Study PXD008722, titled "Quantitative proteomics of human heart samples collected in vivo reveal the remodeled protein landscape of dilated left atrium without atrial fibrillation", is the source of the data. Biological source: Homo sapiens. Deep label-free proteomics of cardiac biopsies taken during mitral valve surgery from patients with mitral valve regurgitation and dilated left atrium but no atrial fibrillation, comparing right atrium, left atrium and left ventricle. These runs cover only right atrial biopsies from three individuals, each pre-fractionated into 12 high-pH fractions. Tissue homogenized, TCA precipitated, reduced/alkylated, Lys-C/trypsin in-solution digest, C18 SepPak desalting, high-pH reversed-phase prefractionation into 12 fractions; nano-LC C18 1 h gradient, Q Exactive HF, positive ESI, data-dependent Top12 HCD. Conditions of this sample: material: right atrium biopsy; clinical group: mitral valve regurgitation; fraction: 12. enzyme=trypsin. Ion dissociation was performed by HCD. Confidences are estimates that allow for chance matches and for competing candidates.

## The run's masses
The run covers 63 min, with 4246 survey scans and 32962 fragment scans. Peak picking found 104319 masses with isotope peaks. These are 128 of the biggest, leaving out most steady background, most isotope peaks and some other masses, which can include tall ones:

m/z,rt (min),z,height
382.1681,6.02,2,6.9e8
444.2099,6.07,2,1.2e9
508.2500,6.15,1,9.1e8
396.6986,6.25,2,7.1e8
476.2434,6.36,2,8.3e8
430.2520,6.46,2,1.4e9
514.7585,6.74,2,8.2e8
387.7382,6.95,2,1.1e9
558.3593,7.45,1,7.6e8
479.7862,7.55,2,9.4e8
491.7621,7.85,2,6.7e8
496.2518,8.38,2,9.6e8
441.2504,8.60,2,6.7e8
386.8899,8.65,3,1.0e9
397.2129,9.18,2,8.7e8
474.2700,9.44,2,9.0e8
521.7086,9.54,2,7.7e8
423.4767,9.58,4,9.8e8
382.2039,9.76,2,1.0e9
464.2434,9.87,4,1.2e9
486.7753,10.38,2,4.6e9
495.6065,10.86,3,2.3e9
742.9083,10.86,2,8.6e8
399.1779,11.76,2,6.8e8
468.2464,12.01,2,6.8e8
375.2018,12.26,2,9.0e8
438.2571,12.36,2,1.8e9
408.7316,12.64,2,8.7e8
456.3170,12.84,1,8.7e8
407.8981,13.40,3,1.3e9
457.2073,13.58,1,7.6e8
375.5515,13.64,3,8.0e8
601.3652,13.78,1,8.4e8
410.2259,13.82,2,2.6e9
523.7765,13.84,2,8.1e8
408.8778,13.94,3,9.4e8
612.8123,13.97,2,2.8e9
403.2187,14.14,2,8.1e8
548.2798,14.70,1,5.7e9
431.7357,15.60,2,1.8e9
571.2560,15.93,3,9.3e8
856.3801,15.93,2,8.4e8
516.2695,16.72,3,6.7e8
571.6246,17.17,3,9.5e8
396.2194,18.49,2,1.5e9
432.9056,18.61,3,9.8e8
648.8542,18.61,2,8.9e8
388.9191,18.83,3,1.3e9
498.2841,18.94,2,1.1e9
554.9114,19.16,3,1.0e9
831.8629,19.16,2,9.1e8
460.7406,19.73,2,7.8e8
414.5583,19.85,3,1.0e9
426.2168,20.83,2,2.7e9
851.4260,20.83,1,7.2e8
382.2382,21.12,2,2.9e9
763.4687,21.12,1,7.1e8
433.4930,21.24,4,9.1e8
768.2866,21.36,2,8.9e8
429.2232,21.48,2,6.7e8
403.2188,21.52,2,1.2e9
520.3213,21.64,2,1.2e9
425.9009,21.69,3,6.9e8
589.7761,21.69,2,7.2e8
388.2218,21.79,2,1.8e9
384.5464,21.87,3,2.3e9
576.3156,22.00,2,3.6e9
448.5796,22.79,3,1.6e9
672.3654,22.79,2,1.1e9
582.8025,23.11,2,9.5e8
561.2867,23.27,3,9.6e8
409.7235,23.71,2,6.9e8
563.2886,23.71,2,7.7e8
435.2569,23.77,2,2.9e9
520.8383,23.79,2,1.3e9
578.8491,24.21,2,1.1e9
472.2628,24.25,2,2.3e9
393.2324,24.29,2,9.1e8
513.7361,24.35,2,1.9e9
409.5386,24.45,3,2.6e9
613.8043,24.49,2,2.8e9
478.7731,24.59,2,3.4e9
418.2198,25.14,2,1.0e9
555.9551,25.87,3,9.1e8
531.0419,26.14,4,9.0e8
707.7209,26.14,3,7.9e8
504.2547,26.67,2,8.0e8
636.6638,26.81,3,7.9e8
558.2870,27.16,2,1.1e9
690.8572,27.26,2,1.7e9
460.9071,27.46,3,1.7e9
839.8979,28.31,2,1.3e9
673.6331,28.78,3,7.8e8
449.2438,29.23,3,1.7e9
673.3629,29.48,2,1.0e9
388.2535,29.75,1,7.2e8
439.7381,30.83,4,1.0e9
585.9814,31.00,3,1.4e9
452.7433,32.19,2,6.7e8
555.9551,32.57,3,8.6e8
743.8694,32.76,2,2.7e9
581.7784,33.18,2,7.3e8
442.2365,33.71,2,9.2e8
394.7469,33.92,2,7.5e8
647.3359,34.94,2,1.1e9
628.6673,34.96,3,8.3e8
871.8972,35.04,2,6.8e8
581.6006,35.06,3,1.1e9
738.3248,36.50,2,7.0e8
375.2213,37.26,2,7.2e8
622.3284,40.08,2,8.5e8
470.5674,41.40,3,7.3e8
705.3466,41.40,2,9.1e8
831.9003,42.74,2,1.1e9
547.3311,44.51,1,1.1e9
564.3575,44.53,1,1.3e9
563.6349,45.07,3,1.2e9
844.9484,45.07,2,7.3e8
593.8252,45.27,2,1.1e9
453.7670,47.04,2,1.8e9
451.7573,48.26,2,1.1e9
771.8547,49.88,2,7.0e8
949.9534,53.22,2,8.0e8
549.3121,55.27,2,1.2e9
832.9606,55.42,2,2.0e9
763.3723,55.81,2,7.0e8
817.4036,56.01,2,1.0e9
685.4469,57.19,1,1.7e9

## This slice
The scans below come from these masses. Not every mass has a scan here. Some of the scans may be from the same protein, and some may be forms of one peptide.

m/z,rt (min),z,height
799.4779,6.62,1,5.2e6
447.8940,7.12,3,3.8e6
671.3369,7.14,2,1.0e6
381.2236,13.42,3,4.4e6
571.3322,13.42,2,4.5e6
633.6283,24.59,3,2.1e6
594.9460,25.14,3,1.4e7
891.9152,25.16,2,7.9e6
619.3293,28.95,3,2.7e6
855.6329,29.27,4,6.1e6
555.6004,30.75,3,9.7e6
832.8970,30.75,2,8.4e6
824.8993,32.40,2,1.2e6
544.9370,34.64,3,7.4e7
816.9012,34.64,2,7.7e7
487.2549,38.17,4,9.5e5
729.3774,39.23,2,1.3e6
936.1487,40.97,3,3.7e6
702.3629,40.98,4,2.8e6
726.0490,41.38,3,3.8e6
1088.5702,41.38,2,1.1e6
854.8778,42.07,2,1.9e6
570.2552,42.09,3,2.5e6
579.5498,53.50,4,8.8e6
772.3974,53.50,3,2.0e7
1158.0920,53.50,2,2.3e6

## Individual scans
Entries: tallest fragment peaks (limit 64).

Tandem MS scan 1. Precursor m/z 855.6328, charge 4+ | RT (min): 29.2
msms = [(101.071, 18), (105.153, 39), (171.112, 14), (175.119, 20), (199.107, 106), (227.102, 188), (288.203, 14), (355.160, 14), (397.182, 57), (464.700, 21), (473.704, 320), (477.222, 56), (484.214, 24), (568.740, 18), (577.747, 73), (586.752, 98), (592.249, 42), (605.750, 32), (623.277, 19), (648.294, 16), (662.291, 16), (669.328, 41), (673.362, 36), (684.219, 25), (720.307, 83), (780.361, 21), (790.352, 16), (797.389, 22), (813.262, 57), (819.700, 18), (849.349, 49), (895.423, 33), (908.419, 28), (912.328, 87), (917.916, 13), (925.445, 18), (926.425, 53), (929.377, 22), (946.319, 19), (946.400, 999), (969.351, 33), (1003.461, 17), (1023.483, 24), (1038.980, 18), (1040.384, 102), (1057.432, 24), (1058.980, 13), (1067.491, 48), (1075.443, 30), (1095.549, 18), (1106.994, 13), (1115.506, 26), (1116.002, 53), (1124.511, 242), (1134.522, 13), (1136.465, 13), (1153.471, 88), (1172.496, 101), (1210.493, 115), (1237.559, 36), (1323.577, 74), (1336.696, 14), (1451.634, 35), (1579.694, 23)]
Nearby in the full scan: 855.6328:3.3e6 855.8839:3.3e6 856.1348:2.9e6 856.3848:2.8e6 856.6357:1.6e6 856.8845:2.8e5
Proposed peptide: SDDNDHEVGALGLQQGKSPGAGNPEPEQDC[Carbamidomethyl]AAR
Estimated probability: 99%
Alternatives: none close
Fragment matches:
* 946.400 = y8
* 473.704 = y8++
* 1124.511 = b23++
* 227.102 = internal-PE
* 1210.493 = b12
* 199.107 = internal-PE-CO
* 1040.384 = b10
* 1172.496 = y10
* 586.752 = y10++
* 1153.471 = b11
* 912.328 = b8
* 720.307 = y6
* 1323.577 = b13
* 577.747 = y10-H2O++
* 813.262 = b7
* 397.182 = internal-PGAGN
* 477.222 = y4
* 926.425 = b18++
* 1116.002 = b23-NH3++
* 849.349 = y7
* 1067.491 = b22++
* 592.249 = y5
* 1237.559 = b25++
* 1451.634 = b14
* 969.351 = b9
* 605.750 = b12++
* 1075.443 = y9
* 1115.506 = b23-H2O++
* 684.219 = b6
* 1057.432 = y9-H2O
* 1579.694 = b15
* 929.377 = y8-NH3
* 464.700 = y8-H2O++
* 175.119 = y1
* 1038.980 = b21++
* 101.071 = imm Q
* 1003.461 = b20++
* 662.291 = b13++
* 790.352 = b15++
* 355.160 = internal-PEQ
* 171.112 = internal-LG
* 1058.980 = b22-NH3++
* 917.916 = b18-NH3++

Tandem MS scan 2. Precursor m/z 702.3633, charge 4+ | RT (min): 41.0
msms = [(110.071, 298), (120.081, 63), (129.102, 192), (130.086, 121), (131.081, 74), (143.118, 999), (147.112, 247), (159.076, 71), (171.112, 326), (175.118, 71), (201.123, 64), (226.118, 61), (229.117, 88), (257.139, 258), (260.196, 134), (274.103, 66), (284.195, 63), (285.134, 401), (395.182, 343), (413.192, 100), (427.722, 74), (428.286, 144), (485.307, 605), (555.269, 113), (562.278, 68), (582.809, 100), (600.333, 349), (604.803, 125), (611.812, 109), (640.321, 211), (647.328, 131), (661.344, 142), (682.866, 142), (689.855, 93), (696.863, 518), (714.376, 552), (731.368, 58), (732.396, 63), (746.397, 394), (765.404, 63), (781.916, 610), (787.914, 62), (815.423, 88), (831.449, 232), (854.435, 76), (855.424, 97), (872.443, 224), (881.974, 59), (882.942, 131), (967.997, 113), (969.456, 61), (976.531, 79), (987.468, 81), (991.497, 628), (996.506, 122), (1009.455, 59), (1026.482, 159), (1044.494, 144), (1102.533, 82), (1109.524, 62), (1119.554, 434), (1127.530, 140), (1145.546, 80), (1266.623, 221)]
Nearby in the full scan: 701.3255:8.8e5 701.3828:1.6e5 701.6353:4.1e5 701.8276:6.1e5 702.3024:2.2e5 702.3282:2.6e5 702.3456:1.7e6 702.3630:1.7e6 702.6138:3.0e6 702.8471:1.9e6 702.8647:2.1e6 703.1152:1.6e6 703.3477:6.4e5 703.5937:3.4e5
Proposed peptide: GIIDSTVGEHRQVVAVTGDGTNDGPALK
Estimated probability: 99%
Alternatives: none close
Fragment matches:
* 143.118 = a2
* 781.916 = b15++
* 485.307 = y5
* 714.376 = y7
* 696.863 = b13++
* 746.397 = b14++
* 600.333 = y6
* 171.112 = b2
* 110.071 = imm H
* 147.112 = y1
* 831.449 = b16++
* 129.102 = y1-H2O
* 1026.482 = y11-H2O
* 1044.494 = y11
* 428.286 = y4
* 1127.530 = y12-H2O
* 260.196 = y2
* 647.328 = b12++
* 996.506 = b20++
* 130.086 = y1-NH3
* 967.997 = b19++
* 855.424 = y9-NH3
* 815.423 = y8
* 229.117 = internal-ID
* 987.468 = y10
* 1145.546 = y12
* 131.081 = internal-TG-CO
* 427.722 = y9-H2O++
* 159.076 = internal-TG
* 274.103 = internal-TGD
* 201.123 = internal-TV
* 284.195 = b3
* 969.456 = y10-H2O
* 226.118 = internal-GPA
* 881.974 = b17++
Likely interfering peptide: HFQPEIQWYR, charge 2, m/z 702.35; its peaks: y1 175.118, b2 285.134, b3 413.192, y5 765.404, y7 991.497, y8 1119.554, y9 1266.623

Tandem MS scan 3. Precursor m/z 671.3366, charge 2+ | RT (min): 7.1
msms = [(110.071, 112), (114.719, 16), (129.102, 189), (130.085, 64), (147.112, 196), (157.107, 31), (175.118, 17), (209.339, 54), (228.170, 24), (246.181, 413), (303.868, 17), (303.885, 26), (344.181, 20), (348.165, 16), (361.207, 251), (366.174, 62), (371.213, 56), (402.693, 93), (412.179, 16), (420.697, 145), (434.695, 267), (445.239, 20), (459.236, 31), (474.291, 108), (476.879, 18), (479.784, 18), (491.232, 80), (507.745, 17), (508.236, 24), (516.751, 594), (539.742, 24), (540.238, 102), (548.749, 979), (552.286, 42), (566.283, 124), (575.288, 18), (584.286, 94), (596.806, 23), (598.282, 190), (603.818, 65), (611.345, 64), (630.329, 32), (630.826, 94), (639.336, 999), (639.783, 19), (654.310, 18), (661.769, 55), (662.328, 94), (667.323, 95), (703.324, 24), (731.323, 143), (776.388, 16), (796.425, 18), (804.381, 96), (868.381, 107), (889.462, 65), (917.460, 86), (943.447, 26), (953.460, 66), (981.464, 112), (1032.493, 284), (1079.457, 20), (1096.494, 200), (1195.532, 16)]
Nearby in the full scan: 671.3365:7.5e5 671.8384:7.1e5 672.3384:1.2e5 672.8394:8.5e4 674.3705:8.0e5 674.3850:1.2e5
Proposed peptide: RQNM[Oxidation]GQHLDVK
Estimated probability: 99%
Alternatives: none close
Fragment matches:
* 639.336 = parent-CH4SO++
* 548.749 = b9++
* 246.181 = y2
* 1032.493 = b9-CH4SO
* 434.695 = b7++
* 361.207 = y3
* 1096.494 = b9
* 147.112 = y1
* 598.282 = b10++
* 129.102 = y1-H2O
* 731.323 = b6
* 981.464 = b8
* 110.071 = imm H
* 474.291 = y4
* 868.381 = b7
* 540.238 = b9-NH3++
* 804.381 = b7-CH4SO
* 667.323 = b6-CH4SO
* 662.328 = parent-H2O++
* 584.286 = y10-H2O++
* 491.232 = b8++
* 611.345 = y5
* 130.085 = y1-NH3
* 366.174 = internal-HLD
* 371.213 = a3
* 228.170 = y2-H2O
* 539.742 = b9-H2O++
* 703.324 = a6
* 1079.457 = b9-NH3
* 344.181 = y3-NH3
* 796.425 = y7

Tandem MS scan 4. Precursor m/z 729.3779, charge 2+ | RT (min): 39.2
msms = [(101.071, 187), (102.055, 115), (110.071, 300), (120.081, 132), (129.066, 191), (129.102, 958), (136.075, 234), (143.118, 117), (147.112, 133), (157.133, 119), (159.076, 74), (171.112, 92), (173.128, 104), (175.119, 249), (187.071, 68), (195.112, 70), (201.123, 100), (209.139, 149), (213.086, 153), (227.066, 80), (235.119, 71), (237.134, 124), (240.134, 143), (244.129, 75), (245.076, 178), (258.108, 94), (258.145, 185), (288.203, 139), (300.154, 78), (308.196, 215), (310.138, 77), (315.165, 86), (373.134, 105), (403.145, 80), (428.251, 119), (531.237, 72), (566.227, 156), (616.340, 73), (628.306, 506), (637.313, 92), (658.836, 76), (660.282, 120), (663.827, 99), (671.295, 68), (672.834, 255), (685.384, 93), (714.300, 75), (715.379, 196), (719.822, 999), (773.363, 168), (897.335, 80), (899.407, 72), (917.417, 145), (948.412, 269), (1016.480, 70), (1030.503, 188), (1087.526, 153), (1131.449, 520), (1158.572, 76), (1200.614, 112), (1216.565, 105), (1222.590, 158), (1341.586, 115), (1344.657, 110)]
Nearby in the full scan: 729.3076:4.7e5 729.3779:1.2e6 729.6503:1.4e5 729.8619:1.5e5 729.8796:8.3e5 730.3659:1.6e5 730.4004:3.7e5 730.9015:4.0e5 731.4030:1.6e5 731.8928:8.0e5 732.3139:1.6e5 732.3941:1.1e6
Proposed peptide: TRGLTVMFEIM[Dioxidation]K
Estimated probability: 30%
Alternatives: LSGSHSQGVAYPVR 5%; TRGLTVM[Dioxidation]FEIMK 5%
Fragment matches for the leading candidate:
* 129.102 = y1-H2O
* 1030.503 = y8
* 147.112 = y1
* 120.081 = imm F
* 102.055 = imm E
* 1200.614 = y10
* 310.138 = y2

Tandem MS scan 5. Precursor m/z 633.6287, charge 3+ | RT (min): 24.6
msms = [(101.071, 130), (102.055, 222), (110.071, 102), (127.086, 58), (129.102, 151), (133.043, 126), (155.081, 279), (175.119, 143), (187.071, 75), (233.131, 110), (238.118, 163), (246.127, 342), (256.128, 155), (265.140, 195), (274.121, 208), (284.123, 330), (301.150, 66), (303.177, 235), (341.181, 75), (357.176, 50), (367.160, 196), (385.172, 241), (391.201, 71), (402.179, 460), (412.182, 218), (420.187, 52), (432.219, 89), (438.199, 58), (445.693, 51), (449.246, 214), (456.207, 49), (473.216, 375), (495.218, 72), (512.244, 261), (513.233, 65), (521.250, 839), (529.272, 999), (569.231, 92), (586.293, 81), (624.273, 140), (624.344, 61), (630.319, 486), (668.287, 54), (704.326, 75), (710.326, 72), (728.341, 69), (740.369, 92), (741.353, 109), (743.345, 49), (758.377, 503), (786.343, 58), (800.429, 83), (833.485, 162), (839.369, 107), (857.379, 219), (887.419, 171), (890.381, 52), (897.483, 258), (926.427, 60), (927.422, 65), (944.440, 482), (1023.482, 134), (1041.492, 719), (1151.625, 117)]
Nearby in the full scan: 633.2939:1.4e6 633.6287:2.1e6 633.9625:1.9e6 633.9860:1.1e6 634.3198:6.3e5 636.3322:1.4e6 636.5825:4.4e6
Proposed peptide: C[Carbamidomethyl]LQAPGTEPGEQTPEGAR picked at isotope +1
Estimated probability: 99%
Alternatives: none close
Fragment matches:
* 529.272 = y5
* 521.250 = y10++
* 1041.492 = y10
* 758.377 = y7
* 630.319 = y6
* 944.440 = y9
* 402.179 = b3
* 473.216 = b4
* 246.127 = a2
* 284.123 = internal-EPG
* 155.081 = internal-PG
* 512.244 = y5-NH3
* 385.172 = internal-PGTE
* 303.177 = y3
* 102.055 = imm E
* 857.379 = b8
* 412.182 = internal-PGEQ
* 274.121 = b2
* 265.140 = y5++
* 887.419 = y8
* 238.118 = internal-PGT-H2O
* 256.128 = internal-PGT
* 175.119 = y1
* 1023.482 = y10-H2O
* 101.071 = imm Q
* 133.043 = a1
* 741.353 = y7-NH3
* 839.369 = b8-H2O
* 740.369 = y7-H2O
* 432.219 = y4
* 187.071 = internal-GE
* 704.326 = y14-H2O++
* 710.326 = b7-H2O
* 728.341 = b7
* 927.422 = y9-NH3
* 926.427 = y9-H2O
* 127.086 = internal-PG-CO
* 456.207 = internal-EQTP

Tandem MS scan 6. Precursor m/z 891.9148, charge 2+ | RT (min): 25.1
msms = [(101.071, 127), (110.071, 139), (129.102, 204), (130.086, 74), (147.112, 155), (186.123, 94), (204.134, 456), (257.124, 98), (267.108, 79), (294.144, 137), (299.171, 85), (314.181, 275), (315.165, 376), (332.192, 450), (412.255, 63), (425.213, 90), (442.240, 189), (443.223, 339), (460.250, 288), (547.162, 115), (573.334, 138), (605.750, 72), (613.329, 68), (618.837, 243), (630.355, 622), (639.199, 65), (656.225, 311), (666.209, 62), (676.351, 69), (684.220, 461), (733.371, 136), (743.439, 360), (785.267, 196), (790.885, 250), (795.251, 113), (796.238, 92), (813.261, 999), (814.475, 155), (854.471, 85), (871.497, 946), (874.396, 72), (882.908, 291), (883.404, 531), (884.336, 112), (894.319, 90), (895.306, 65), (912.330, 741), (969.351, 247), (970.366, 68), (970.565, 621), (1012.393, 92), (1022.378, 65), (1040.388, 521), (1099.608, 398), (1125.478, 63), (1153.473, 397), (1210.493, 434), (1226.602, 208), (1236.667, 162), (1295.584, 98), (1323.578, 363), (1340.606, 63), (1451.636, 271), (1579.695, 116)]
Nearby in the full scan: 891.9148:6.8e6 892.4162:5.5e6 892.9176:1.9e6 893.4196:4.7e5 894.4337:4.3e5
Against scan 1, this peptide measures about 1636.69 Da lighter. Recurring here: that scan's b9, b10, b11, b12, b12++, b13, b14 and b15.
Proposed peptide: SDDNDHEVGALGLQQGK
Estimated probability: 99%
Alternatives: none close
Fragment matches:
* 813.261 = b7
* 871.497 = y9
* 912.330 = b8
* 630.355 = y6
* 970.565 = y10
* 883.404 = parent-NH3++
* 1040.388 = b10
* 684.220 = b6
* 204.134 = y2
* 332.192 = y3
* 1210.493 = b12
* 1099.608 = y11
* 1153.473 = b11
* 315.165 = y3-NH3
* 1323.578 = b13
* 743.439 = y7
* 443.223 = y4-NH3
* 656.225 = a6
* 882.908 = parent-H2O++
* 460.250 = y4
* 314.181 = y3-H2O
* 1451.636 = b14
* 790.885 = y15++
* 969.351 = b9
* 618.837 = y12++
* 129.102 = y1-H2O
* 785.267 = a7
* 442.240 = y4-H2O
* 1236.667 = y12
* 814.475 = y8
* 147.112 = y1
* 110.071 = imm H
* 573.334 = y5
* 733.371 = y14++
* 101.071 = imm Q
* 1579.695 = b15
* 547.162 = b5
* 795.251 = b7-H2O
* 884.336 = a8
* 257.124 = internal-QQ
* 1295.584 = a13
* 186.123 = y2-H2O
* 796.238 = b7-NH3
* 1012.393 = a10
* 894.319 = b8-H2O
* 854.471 = y9-NH3
* 299.171 = internal-GLQ
* 267.108 = internal-HE
* 130.086 = y1-NH3
* 605.750 = b12++
* 676.351 = y13++
* 613.329 = y6-NH3
* 895.306 = b8-NH3
* 1022.378 = b10-H2O
* 412.255 = internal-LGLQ
* 1125.478 = a11
* 666.209 = b6-H2O

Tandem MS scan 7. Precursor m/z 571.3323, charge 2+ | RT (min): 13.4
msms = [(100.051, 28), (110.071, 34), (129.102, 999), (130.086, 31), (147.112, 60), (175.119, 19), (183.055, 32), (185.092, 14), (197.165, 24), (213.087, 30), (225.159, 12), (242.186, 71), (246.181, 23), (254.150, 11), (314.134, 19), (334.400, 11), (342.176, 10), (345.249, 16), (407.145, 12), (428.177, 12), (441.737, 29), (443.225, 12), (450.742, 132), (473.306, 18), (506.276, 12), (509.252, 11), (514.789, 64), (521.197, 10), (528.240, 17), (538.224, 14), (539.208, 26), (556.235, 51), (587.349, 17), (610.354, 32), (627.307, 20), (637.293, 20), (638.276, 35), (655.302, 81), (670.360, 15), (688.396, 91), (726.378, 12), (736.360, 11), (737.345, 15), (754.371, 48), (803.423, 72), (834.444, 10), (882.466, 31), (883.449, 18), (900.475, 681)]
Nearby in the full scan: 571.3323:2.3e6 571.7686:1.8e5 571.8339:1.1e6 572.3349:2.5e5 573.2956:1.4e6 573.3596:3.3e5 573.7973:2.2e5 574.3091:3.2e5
Proposed peptide: IKPDTNGAVVK
Estimated probability: 99%
Alternatives: none close
Fragment matches:
* 129.102 = y1-H2O
* 900.475 = y9
* 450.742 = y9++
* 688.396 = y7
* 803.423 = y8
* 242.186 = b2
* 514.789 = y10++
* 147.112 = y1
* 556.235 = internal-PDTNGA
* 130.086 = y1-NH3
* 882.466 = y9-H2O
* 213.087 = internal-PD
* 441.737 = y9-H2O++
* 246.181 = y2
* 314.134 = internal-PDT
* 883.449 = y9-NH3
* 473.306 = y5
* 587.349 = y6
* 345.249 = y3
* 185.092 = internal-PD-CO
* 428.177 = internal-PDTN
* 225.159 = b2-NH3
* 506.276 = y10-NH3++
* 726.378 = b7
* 342.176 = internal-NGAV

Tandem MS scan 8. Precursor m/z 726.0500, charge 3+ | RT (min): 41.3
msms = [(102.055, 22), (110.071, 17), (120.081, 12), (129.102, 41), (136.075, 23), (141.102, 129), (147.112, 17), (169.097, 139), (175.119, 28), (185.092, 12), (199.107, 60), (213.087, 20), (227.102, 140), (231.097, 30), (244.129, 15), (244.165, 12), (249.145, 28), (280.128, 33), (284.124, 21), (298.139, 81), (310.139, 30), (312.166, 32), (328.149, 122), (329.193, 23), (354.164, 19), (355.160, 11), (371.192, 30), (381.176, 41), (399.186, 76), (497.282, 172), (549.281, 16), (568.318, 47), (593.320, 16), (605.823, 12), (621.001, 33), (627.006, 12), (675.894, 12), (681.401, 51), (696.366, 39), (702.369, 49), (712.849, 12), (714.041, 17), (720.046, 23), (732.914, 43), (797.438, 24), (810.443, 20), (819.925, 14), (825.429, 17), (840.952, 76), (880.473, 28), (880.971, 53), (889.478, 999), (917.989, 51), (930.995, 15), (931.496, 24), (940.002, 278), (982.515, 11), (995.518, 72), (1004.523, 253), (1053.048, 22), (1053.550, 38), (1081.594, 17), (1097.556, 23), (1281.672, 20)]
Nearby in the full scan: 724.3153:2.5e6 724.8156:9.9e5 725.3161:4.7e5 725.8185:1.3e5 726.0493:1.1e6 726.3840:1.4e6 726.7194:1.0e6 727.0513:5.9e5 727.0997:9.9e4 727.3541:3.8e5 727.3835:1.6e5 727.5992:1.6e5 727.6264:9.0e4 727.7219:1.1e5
Proposed peptide: APETPSENLRTGLELAPAPGR
Estimated probability: 99%
Alternatives: none close
Fragment matches:
* 889.478 = y17++
* 940.002 = y18++
* 1004.523 = y19++
* 497.282 = y5
* 227.102 = internal-PE
* 169.097 = b2
* 141.102 = a2
* 328.149 = internal-PET
* 298.139 = b3
* 840.952 = y16++
* 399.186 = b4
* 995.518 = y19-H2O++
* 199.107 = internal-TP
* 880.971 = y17-NH3++
* 681.401 = y7
* 702.369 = y20+++
* 568.318 = y6
* 732.914 = y14++
* 381.176 = b4-H2O
* 1053.550 = y20++ iso1
* 280.128 = b3-H2O
* 312.166 = y3-NH3
* 371.192 = a4
* 231.097 = internal-ET
* 310.139 = internal-PET-H2O
* 249.145 = y5++
* 880.473 = y17-H2O++
* 175.119 = y1
* 931.496 = y18-NH3++
* 797.438 = y15++
* 720.046 = parent-H2O+++
* 329.193 = y3
* 1053.048 = y20++
* 102.055 = imm E
* 213.087 = internal-ET-H2O
* 810.443 = y8
* 1081.594 = y11
* 930.995 = y18-H2O++
* 185.092 = internal-PS
* 627.006 = y18+++
* 675.894 = y13++

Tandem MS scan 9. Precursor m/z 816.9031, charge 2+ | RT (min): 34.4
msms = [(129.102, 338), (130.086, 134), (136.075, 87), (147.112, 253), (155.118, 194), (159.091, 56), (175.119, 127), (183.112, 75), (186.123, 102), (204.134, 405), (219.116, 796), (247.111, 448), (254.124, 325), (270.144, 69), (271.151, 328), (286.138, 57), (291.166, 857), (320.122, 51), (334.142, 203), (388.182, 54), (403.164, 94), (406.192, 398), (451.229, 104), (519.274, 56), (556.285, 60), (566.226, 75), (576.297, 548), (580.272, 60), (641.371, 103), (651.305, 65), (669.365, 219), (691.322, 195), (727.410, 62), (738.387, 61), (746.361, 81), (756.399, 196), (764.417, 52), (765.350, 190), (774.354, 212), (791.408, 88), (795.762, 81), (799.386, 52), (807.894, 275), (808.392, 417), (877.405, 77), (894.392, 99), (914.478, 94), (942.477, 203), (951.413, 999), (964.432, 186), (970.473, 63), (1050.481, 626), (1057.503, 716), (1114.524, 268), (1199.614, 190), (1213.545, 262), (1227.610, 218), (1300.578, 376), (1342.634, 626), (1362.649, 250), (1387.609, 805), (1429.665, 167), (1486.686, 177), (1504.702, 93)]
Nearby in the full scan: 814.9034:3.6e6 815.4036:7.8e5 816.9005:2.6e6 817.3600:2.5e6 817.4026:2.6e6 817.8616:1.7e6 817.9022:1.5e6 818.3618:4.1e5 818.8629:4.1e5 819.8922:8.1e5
Proposed peptide: NRPTSISWDGLDSGK
Estimated probability: 99%
Alternatives: none close
Fragment matches:
* 291.166 = y3
* 1057.503 = b9
* 1342.634 = b12
* 576.297 = y6
* 808.392 = parent-NH3++
* 204.134 = y2
* 406.192 = y4
* 129.102 = y1-H2O
* 271.151 = b2
* 254.124 = b2-NH3
* 807.894 = parent-H2O++
* 1114.524 = b10
* 147.112 = y1
* 1362.649 = y13
* 669.365 = b6
* 1227.610 = b11
* 942.477 = b8
* 756.399 = b7
* 691.322 = y7
* 1199.614 = a11
* 964.432 = y9
* 1486.686 = b14
* 1429.665 = b13
* 130.086 = y1-NH3
* 641.371 = a6
* 186.123 = y2-H2O
* 914.478 = a8
* 877.405 = y8
* 738.387 = b7-H2O
* 556.285 = b5
* 286.138 = internal-PTS
* 159.091 = imm W
* 519.274 = y5
* 388.182 = y4-H2O
Likely interfering peptide: M[Oxidation]VSSYVGENAEFER, charge 2, m/z 817.36; its peaks: y1 175.119, b2 247.111, b3 334.142, y3 451.229, y4 580.272, y5 651.305, y6 765.350, y7 894.392, y8 951.413, y9 1050.481, y10 1213.545, y11 1300.578, y12 1387.609

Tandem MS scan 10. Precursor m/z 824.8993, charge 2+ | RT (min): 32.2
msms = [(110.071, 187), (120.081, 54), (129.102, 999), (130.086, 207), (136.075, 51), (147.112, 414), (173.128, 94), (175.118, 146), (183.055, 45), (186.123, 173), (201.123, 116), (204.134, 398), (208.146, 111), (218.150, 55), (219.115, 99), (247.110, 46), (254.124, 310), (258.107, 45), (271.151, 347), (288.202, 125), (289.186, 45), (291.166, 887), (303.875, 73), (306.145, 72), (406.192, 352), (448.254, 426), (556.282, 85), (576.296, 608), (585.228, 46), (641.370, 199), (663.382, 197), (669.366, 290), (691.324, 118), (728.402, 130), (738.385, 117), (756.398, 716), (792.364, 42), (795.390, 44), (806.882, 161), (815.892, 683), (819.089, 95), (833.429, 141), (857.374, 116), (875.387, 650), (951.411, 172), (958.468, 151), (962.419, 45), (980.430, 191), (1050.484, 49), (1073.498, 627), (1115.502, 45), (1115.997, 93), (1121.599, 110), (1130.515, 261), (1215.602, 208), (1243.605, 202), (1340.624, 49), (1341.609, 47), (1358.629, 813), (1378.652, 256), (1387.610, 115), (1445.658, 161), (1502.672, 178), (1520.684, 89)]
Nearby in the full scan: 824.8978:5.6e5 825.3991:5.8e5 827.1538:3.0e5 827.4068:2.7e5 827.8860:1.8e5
Compared with scan 9, this peptide measures about 15.99 Da heavier. Shared peaks include scan 9's b6, b7, y1, y2, y3, y4, y6 and y7. Shifted by that mass: scan 9's b8 to 958.468, b9 to 1073.498, b10 to 1130.515, b11 to 1243.605, b12 to 1358.629.
Proposed peptide: NRPTSISW[Oxidation]DGLDSGK
Estimated probability: 90%
Alternatives: none close
Fragment matches:
* 129.102 = y1-H2O
* 291.166 = y3
* 1358.629 = b12
* 756.398 = b7
* 815.892 = parent-H2O++
* 875.387 = y8-H2O
* 1073.498 = b9
* 576.296 = y6
* 147.112 = y1
* 204.134 = y2
* 406.192 = y4
* 271.151 = b2
* 254.124 = b2-NH3
* 669.366 = b6
* 1130.515 = b10
* 1378.652 = y13
* 1215.602 = a11
* 130.086 = y1-NH3
* 1243.605 = b11
* 641.370 = a6
* 980.430 = y9
* 1502.672 = b14
* 186.123 = y2-H2O
* 1445.658 = b13
* 958.468 = b8
* 728.402 = a7
* 691.324 = y7
* 738.385 = b7-H2O
* 201.123 = internal-SI
* 173.128 = internal-SI-CO
* 556.282 = b5
* 1340.624 = b12-H2O
* 1341.609 = b12-NH3
* 962.419 = y9-H2O

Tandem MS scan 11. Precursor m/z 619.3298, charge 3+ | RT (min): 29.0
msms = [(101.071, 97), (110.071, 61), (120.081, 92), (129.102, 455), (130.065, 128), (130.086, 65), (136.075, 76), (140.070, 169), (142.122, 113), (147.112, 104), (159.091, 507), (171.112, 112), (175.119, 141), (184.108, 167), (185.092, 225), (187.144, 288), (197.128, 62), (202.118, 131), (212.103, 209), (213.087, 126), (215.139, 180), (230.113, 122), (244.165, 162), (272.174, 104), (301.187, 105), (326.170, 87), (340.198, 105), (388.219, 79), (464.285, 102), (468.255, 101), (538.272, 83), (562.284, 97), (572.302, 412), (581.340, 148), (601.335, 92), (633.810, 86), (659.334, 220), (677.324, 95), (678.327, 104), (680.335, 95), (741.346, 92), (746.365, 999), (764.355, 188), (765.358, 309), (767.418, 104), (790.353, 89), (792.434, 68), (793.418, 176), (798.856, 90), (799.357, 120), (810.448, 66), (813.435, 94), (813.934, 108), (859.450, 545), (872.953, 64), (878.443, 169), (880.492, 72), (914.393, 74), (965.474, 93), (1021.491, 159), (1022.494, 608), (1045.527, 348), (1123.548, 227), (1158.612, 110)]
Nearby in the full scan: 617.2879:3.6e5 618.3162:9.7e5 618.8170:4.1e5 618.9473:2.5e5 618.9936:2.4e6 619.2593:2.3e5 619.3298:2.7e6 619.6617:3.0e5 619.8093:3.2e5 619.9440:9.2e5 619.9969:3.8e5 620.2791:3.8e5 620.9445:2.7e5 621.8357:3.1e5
Proposed peptide: QTPNKQIWLSSPSSGPK picked at isotope +1
Estimated probability: 99%
Alternatives: none close
Fragment matches:
* 746.365 = y8
* 859.450 = y9
* 159.091 = imm W
* 129.102 = y1-H2O
* 572.302 = y6
* 1045.527 = y10
* 185.092 = internal-SP
* 659.334 = y7
* 212.103 = b2-H2O
* 793.418 = b7-NH3
* 244.165 = y2
* 581.340 = internal-PNKQI
* 202.118 = a2
* 213.087 = b2-NH3
* 230.113 = b2
* 1158.612 = y11
* 813.934 = y15++ iso1
* 301.187 = y3
* 340.198 = internal-PNK
* 147.112 = y1
* 767.418 = internal-PNKQIW
* 468.255 = internal-PNKQ
* 101.071 = a1
* 680.335 = b6-NH3
* 813.435 = y15++
* 388.219 = y4
* 792.434 = b7-H2O
* 810.448 = b7
* 130.086 = y1-NH3

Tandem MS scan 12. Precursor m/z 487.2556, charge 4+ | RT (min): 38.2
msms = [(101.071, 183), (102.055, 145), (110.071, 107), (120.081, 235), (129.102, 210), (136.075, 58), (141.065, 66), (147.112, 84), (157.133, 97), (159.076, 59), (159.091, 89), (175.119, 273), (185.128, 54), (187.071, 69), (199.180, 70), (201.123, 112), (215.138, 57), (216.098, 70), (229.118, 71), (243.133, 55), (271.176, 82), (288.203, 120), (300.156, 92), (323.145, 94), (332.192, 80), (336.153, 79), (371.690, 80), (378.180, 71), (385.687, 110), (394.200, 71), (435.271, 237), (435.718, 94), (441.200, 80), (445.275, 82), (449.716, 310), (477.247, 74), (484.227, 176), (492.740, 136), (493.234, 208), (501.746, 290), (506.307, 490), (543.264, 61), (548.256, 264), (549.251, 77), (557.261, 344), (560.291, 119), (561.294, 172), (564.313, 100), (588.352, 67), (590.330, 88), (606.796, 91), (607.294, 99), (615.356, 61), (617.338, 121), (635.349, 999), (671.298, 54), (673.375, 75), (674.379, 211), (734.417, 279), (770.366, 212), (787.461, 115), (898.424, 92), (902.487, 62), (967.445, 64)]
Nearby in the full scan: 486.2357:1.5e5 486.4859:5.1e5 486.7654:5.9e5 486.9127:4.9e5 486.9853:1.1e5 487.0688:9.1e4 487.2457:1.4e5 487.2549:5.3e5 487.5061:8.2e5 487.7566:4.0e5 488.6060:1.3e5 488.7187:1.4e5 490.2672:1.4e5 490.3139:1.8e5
Proposed peptide: ANHPHNVQSQVVEAFIR
Estimated probability: 99%
Alternatives: none close
Fragment matches:
* 635.349 = y5
* 506.307 = y4
* 557.261 = b5
* 449.716 = b8++
* 734.417 = y6
* 175.119 = y1
* 548.256 = b10-H2O++
* 435.271 = y3
* 120.081 = imm F
* 770.366 = b7
* 493.234 = b9++
* 101.071 = imm Q
* 484.227 = b9-H2O++
* 102.055 = imm E
* 617.338 = y5-H2O
* 288.203 = y2
* 201.123 = internal-VE-CO
* 385.687 = b7++
* 110.071 = imm H
* 607.294 = b11++ iso1
* 323.145 = b3
* 898.424 = b8
* 300.156 = internal-VEA
* 606.796 = b11++
* 271.176 = y2-NH3
* 441.200 = b8-NH3++
* 336.153 = b6++
* 229.118 = internal-VE
* 216.098 = internal-QS
* 967.445 = b9-H2O
* 671.298 = b6

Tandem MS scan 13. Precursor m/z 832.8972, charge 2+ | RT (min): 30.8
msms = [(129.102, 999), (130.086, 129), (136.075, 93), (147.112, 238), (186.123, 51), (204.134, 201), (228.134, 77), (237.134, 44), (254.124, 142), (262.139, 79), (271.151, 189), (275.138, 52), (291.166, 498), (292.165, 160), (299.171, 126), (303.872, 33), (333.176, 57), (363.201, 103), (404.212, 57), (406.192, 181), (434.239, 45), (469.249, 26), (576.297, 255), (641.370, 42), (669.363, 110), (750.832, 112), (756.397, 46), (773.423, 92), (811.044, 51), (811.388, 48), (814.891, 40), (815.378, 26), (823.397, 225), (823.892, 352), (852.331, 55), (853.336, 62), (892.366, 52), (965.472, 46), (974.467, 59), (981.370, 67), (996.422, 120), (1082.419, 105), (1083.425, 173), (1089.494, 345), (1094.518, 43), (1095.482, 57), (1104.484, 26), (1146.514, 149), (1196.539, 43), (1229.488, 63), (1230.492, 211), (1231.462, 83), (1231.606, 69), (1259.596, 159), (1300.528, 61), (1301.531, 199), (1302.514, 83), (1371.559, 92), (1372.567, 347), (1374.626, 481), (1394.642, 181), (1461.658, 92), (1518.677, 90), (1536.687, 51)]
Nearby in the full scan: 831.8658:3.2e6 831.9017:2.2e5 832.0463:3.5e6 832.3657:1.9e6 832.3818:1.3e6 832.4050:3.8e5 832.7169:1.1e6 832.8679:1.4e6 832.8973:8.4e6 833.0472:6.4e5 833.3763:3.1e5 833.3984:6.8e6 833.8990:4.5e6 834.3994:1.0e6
Compared with scan 9, the neutral mass is about 31.99 Da heavier. The peaks in common include that scan's b2, b6, b7, y1, y2, y3, y4 and y6. Moved by the same mass: that scan's b8 to 974.467, b9 to 1089.494, b10 to 1146.514, b11 to 1259.596, b12 to 1374.626.
Proposed peptide: NRPTSISW[Dioxidation]DGLDSGK
Estimated probability: 90%
Alternatives: none close
Fragment matches:
* 129.102 = y1-H2O
* 291.166 = y3
* 1374.626 = b12
* 823.892 = parent-H2O++
* 1089.494 = b9
* 576.297 = y6
* 147.112 = y1
* 204.134 = y2
* 271.151 = b2
* 406.192 = y4
* 1394.642 = y13
* 1259.596 = b11
* 1146.514 = b10
* 254.124 = b2-NH3
* 130.086 = y1-NH3
* 996.422 = y9
* 750.832 = b14-H2O++
* 669.363 = b6
* 1461.658 = b13
* 1518.677 = b14
* 1231.606 = a11
* 974.467 = b8
* 892.366 = y8-NH3
* 186.123 = y2-H2O
* 756.397 = b7
* 1196.539 = y11
* 641.370 = a6
* 469.249 = b4

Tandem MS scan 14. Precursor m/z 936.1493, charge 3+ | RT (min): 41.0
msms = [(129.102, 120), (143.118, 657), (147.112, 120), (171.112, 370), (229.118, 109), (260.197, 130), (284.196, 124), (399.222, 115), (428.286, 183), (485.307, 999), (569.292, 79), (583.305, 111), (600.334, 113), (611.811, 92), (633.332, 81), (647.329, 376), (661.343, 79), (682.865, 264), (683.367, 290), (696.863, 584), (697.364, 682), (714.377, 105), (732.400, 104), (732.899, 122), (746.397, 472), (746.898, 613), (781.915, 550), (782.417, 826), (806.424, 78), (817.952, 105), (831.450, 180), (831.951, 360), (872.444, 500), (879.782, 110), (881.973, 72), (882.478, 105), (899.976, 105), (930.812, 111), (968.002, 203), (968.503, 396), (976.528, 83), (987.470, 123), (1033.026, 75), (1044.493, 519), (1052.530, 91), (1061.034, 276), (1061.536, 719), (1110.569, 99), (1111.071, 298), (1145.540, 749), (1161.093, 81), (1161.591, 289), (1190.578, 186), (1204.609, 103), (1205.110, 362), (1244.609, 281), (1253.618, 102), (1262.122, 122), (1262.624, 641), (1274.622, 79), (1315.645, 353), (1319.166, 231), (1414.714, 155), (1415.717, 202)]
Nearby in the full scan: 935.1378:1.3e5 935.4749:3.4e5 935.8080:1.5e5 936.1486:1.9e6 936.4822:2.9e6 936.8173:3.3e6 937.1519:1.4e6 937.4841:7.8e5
Same neutral mass as scan 2, at another charge and at about the same time. The peaks in common include scan 2's y2, y4, y5, y6, y7, y10, y11 and y12.
Proposed peptide: GIIDSTVGEHRQVVAVTGDGTNDGPALK
Estimated probability: 99%
Alternatives: none close
Fragment matches:
* 485.307 = y5
* 782.417 = b15++ iso1
* 1145.540 = y12
* 697.364 = b13++ iso1
* 143.118 = a2
* 746.898 = b14++ iso1
* 696.863 = b13++
* 781.915 = b15++
* 1044.493 = y11
* 746.397 = b14++
* 968.503 = b19++ iso1
* 647.329 = b12++
* 171.112 = b2
* 1315.645 = y14
* 1244.609 = y13
* 1061.034 = y21++
* 968.002 = b19++
* 1415.717 = y15 iso1
* 428.286 = y4
* 831.450 = b16++
* 1414.714 = y15
* 260.197 = y2
* 284.196 = b3
* 987.470 = y10
* 1262.122 = y25++
* 129.102 = y1-H2O
* 147.112 = y1
* 399.222 = b4
* 600.334 = y6
* 583.305 = b11++
* 229.118 = internal-ID
* 714.377 = y7
* 882.478 = b17++ iso1
* 1204.609 = y24++
* 1253.618 = y25-NH3++
* 1110.569 = y22++
* 1052.530 = y21-NH3++
* 1161.093 = y23++
* 569.292 = b6-H2O
* 881.973 = b17++

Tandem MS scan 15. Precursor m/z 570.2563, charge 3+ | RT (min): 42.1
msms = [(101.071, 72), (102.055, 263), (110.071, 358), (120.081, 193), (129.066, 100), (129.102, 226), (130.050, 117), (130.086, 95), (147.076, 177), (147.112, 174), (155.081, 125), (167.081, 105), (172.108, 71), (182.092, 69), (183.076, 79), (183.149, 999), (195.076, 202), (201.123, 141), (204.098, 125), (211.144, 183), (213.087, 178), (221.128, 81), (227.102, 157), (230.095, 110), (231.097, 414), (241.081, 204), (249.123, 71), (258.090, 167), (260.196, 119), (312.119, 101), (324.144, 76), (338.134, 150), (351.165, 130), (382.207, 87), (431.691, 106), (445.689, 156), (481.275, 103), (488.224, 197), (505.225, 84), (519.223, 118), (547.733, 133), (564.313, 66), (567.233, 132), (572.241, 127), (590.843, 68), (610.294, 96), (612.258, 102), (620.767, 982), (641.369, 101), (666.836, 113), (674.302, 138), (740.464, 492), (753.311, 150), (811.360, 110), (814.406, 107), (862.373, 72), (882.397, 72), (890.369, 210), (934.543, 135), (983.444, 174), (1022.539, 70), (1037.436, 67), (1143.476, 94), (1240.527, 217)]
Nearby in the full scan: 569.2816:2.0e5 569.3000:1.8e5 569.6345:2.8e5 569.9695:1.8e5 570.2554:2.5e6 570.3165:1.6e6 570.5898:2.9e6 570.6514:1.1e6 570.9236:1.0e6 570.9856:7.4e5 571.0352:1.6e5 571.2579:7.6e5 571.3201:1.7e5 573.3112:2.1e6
Proposed peptide: EEPIPC[Carbamidomethyl]TAHWHFGQ
Estimated probability: 99%
Alternatives: none close
Fragment matches:
* 183.149 = internal-PI-CO
* 620.767 = y10++
* 231.097 = a2
* 110.071 = imm H
* 102.055 = a1
* 1240.527 = y10
* 241.081 = b2-H2O
* 488.224 = y4
* 120.081 = imm F
* 211.144 = internal-PI
* 147.076 = y1
* 983.444 = y8
* 258.090 = internal-PC[Carbamidomethyl]
* 227.102 = internal-EP
* 753.311 = internal-PC[Carbamidomethyl]TAHW
* 338.134 = b3-H2O
* 674.302 = y5
* 567.233 = internal-PC[Carbamidomethyl]TAH
* 351.165 = y3
* 572.241 = y9++
* 204.098 = y2
* 130.050 = y1-NH3
* 811.360 = y6
* 230.095 = internal-PC[Carbamidomethyl]-CO
* 612.258 = y10-NH3++
* 129.066 = y1-H2O
* 1143.476 = y9
* 324.144 = internal-HW
* 882.397 = y7
* 101.071 = imm Q

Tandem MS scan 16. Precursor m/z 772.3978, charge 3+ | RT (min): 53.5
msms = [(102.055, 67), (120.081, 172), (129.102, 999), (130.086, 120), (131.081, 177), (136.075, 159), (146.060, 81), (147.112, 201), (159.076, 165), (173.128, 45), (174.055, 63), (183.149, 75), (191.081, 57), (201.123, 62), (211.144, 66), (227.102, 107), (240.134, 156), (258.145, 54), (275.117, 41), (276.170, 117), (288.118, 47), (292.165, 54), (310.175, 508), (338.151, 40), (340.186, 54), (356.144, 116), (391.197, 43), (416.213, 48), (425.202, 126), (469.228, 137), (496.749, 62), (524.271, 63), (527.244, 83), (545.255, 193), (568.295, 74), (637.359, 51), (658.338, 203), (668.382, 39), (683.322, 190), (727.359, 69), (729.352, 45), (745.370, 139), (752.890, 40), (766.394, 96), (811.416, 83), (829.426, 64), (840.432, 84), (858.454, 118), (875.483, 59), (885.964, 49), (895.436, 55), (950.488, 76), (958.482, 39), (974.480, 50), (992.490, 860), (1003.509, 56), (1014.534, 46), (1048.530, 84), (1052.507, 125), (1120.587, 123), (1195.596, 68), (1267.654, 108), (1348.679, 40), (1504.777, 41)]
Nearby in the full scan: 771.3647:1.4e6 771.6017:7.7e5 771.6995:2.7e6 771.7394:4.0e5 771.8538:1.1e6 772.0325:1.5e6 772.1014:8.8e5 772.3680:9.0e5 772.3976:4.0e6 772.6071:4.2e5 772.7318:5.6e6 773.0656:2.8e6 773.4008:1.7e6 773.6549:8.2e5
Proposed peptide: SAEKEISLW[Trp->Kynurenin]FKPEELVDYK
Estimated probability: 90%
Alternatives: none close
Fragment matches:
* 129.102 = y1-H2O
* 992.490 = y8
* 310.175 = y2
* 658.338 = b6
* 147.112 = y1
* 545.255 = b5
* 683.322 = internal-PEELVD
* 131.081 = a2
* 120.081 = imm F
* 159.076 = b2
* 136.075 = imm Y
* 240.134 = internal-EK-H2O
* 745.370 = b7
* 469.228 = internal-PEEL
* 425.202 = y3
* 1120.587 = y9
* 130.086 = y1-NH3
* 858.454 = b8
* 276.170 = internal-FK
* 356.144 = internal-PEE
* 1267.654 = y10
* 227.102 = internal-PE
* 766.394 = y6
* 1048.530 = b9
* 527.244 = b5-H2O
* 950.488 = y15++
* 568.295 = internal-PEELV
* 727.359 = b7-H2O
* 1195.596 = b10
* 102.055 = imm E
* 829.426 = y13++
* 524.271 = y4
* 496.749 = y8++
* 201.123 = internal-IS
* 1003.509 = b17++
* 895.436 = y7
* 292.165 = y2-H2O
* 258.145 = internal-EK
* 637.359 = y5
* 974.480 = y8-H2O
* 885.964 = y14++
* 416.213 = b4
* 288.118 = b3
* 1014.534 = y16++
* 173.128 = internal-IS-CO
* 391.197 = internal-SLW[Trp->Kynurenin]
* 338.151 = internal-W[Trp->Kynurenin]F

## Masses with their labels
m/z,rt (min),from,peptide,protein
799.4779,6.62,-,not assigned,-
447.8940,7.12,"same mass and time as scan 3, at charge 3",RQNM[Oxidation]GQHLDVK,ATP2B4
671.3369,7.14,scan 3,RQNM[Oxidation]GQHLDVK,ATP2B4
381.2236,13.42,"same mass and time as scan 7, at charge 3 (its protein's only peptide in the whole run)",IKPDTNGAVVK,DDX19B (rests on one peptide)
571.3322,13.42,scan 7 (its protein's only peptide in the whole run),IKPDTNGAVVK,DDX19B (rests on one peptide)
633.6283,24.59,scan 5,C[Carbamidomethyl]LQAPGTEPGEQTPEGAR picked at isotope +1,MYLK3
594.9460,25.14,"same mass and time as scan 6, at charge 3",SDDNDHEVGALGLQQGK,MYLK3
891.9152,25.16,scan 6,SDDNDHEVGALGLQQGK,MYLK3
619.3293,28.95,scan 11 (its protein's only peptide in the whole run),QTPNKQIWLSSPSSGPK picked at isotope +1,FXN (rests on one peptide)
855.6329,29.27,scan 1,SDDNDHEVGALGLQQGKSPGAGNPEPEQDC[Carbamidomethyl]AAR,MYLK3
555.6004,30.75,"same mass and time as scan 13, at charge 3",NRPTSISW[Dioxidation]DGLDSGK,PEBP1
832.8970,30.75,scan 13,NRPTSISW[Dioxidation]DGLDSGK,PEBP1
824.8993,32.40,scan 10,NRPTSISW[Oxidation]DGLDSGK,PEBP1
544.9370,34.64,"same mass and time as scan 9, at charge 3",NRPTSISWDGLDSGK,PEBP1
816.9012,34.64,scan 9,NRPTSISWDGLDSGK,PEBP1
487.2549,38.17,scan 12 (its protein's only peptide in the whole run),ANHPHNVQSQVVEAFIR,CRADD (rests on one peptide)
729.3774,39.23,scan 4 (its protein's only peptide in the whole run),TRGLTVMFEIM[Dioxidation]K (only a guess),"ARFGEF2 (or a close relative), if the peptide is right (rests on one peptide)"
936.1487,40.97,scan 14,GIIDSTVGEHRQVVAVTGDGTNDGPALK,ATP2B4
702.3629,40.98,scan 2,GIIDSTVGEHRQVVAVTGDGTNDGPALK,ATP2B4
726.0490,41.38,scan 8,APETPSENLRTGLELAPAPGR,MYLK3
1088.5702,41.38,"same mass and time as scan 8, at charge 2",APETPSENLRTGLELAPAPGR,MYLK3
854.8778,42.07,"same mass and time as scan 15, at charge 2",EEPIPC[Carbamidomethyl]TAHWHFGQ,NQO2
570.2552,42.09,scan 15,EEPIPC[Carbamidomethyl]TAHWHFGQ,NQO2
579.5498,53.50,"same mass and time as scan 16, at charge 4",SAEKEISLW[Trp->Kynurenin]FKPEELVDYK,NME2
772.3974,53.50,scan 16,SAEKEISLW[Trp->Kynurenin]FKPEELVDYK,NME2
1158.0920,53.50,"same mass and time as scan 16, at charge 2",SAEKEISLW[Trp->Kynurenin]FKPEELVDYK,NME2

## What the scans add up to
- Scans 1, 5, 6 and 8: 4 peptides of Myosin light chain kinase 3 (MYLK3, Q32MK0). These scans cover residues 250-270, 381-398 and 433-465 of its 819 residues.
- Scans 2, 3 and 14: 2 peptides of Plasma membrane calcium-transporting ATPase 4 (ATP2B4, P23634). These scans cover residues 767-794 and 1122-1132 of its 1241 residues.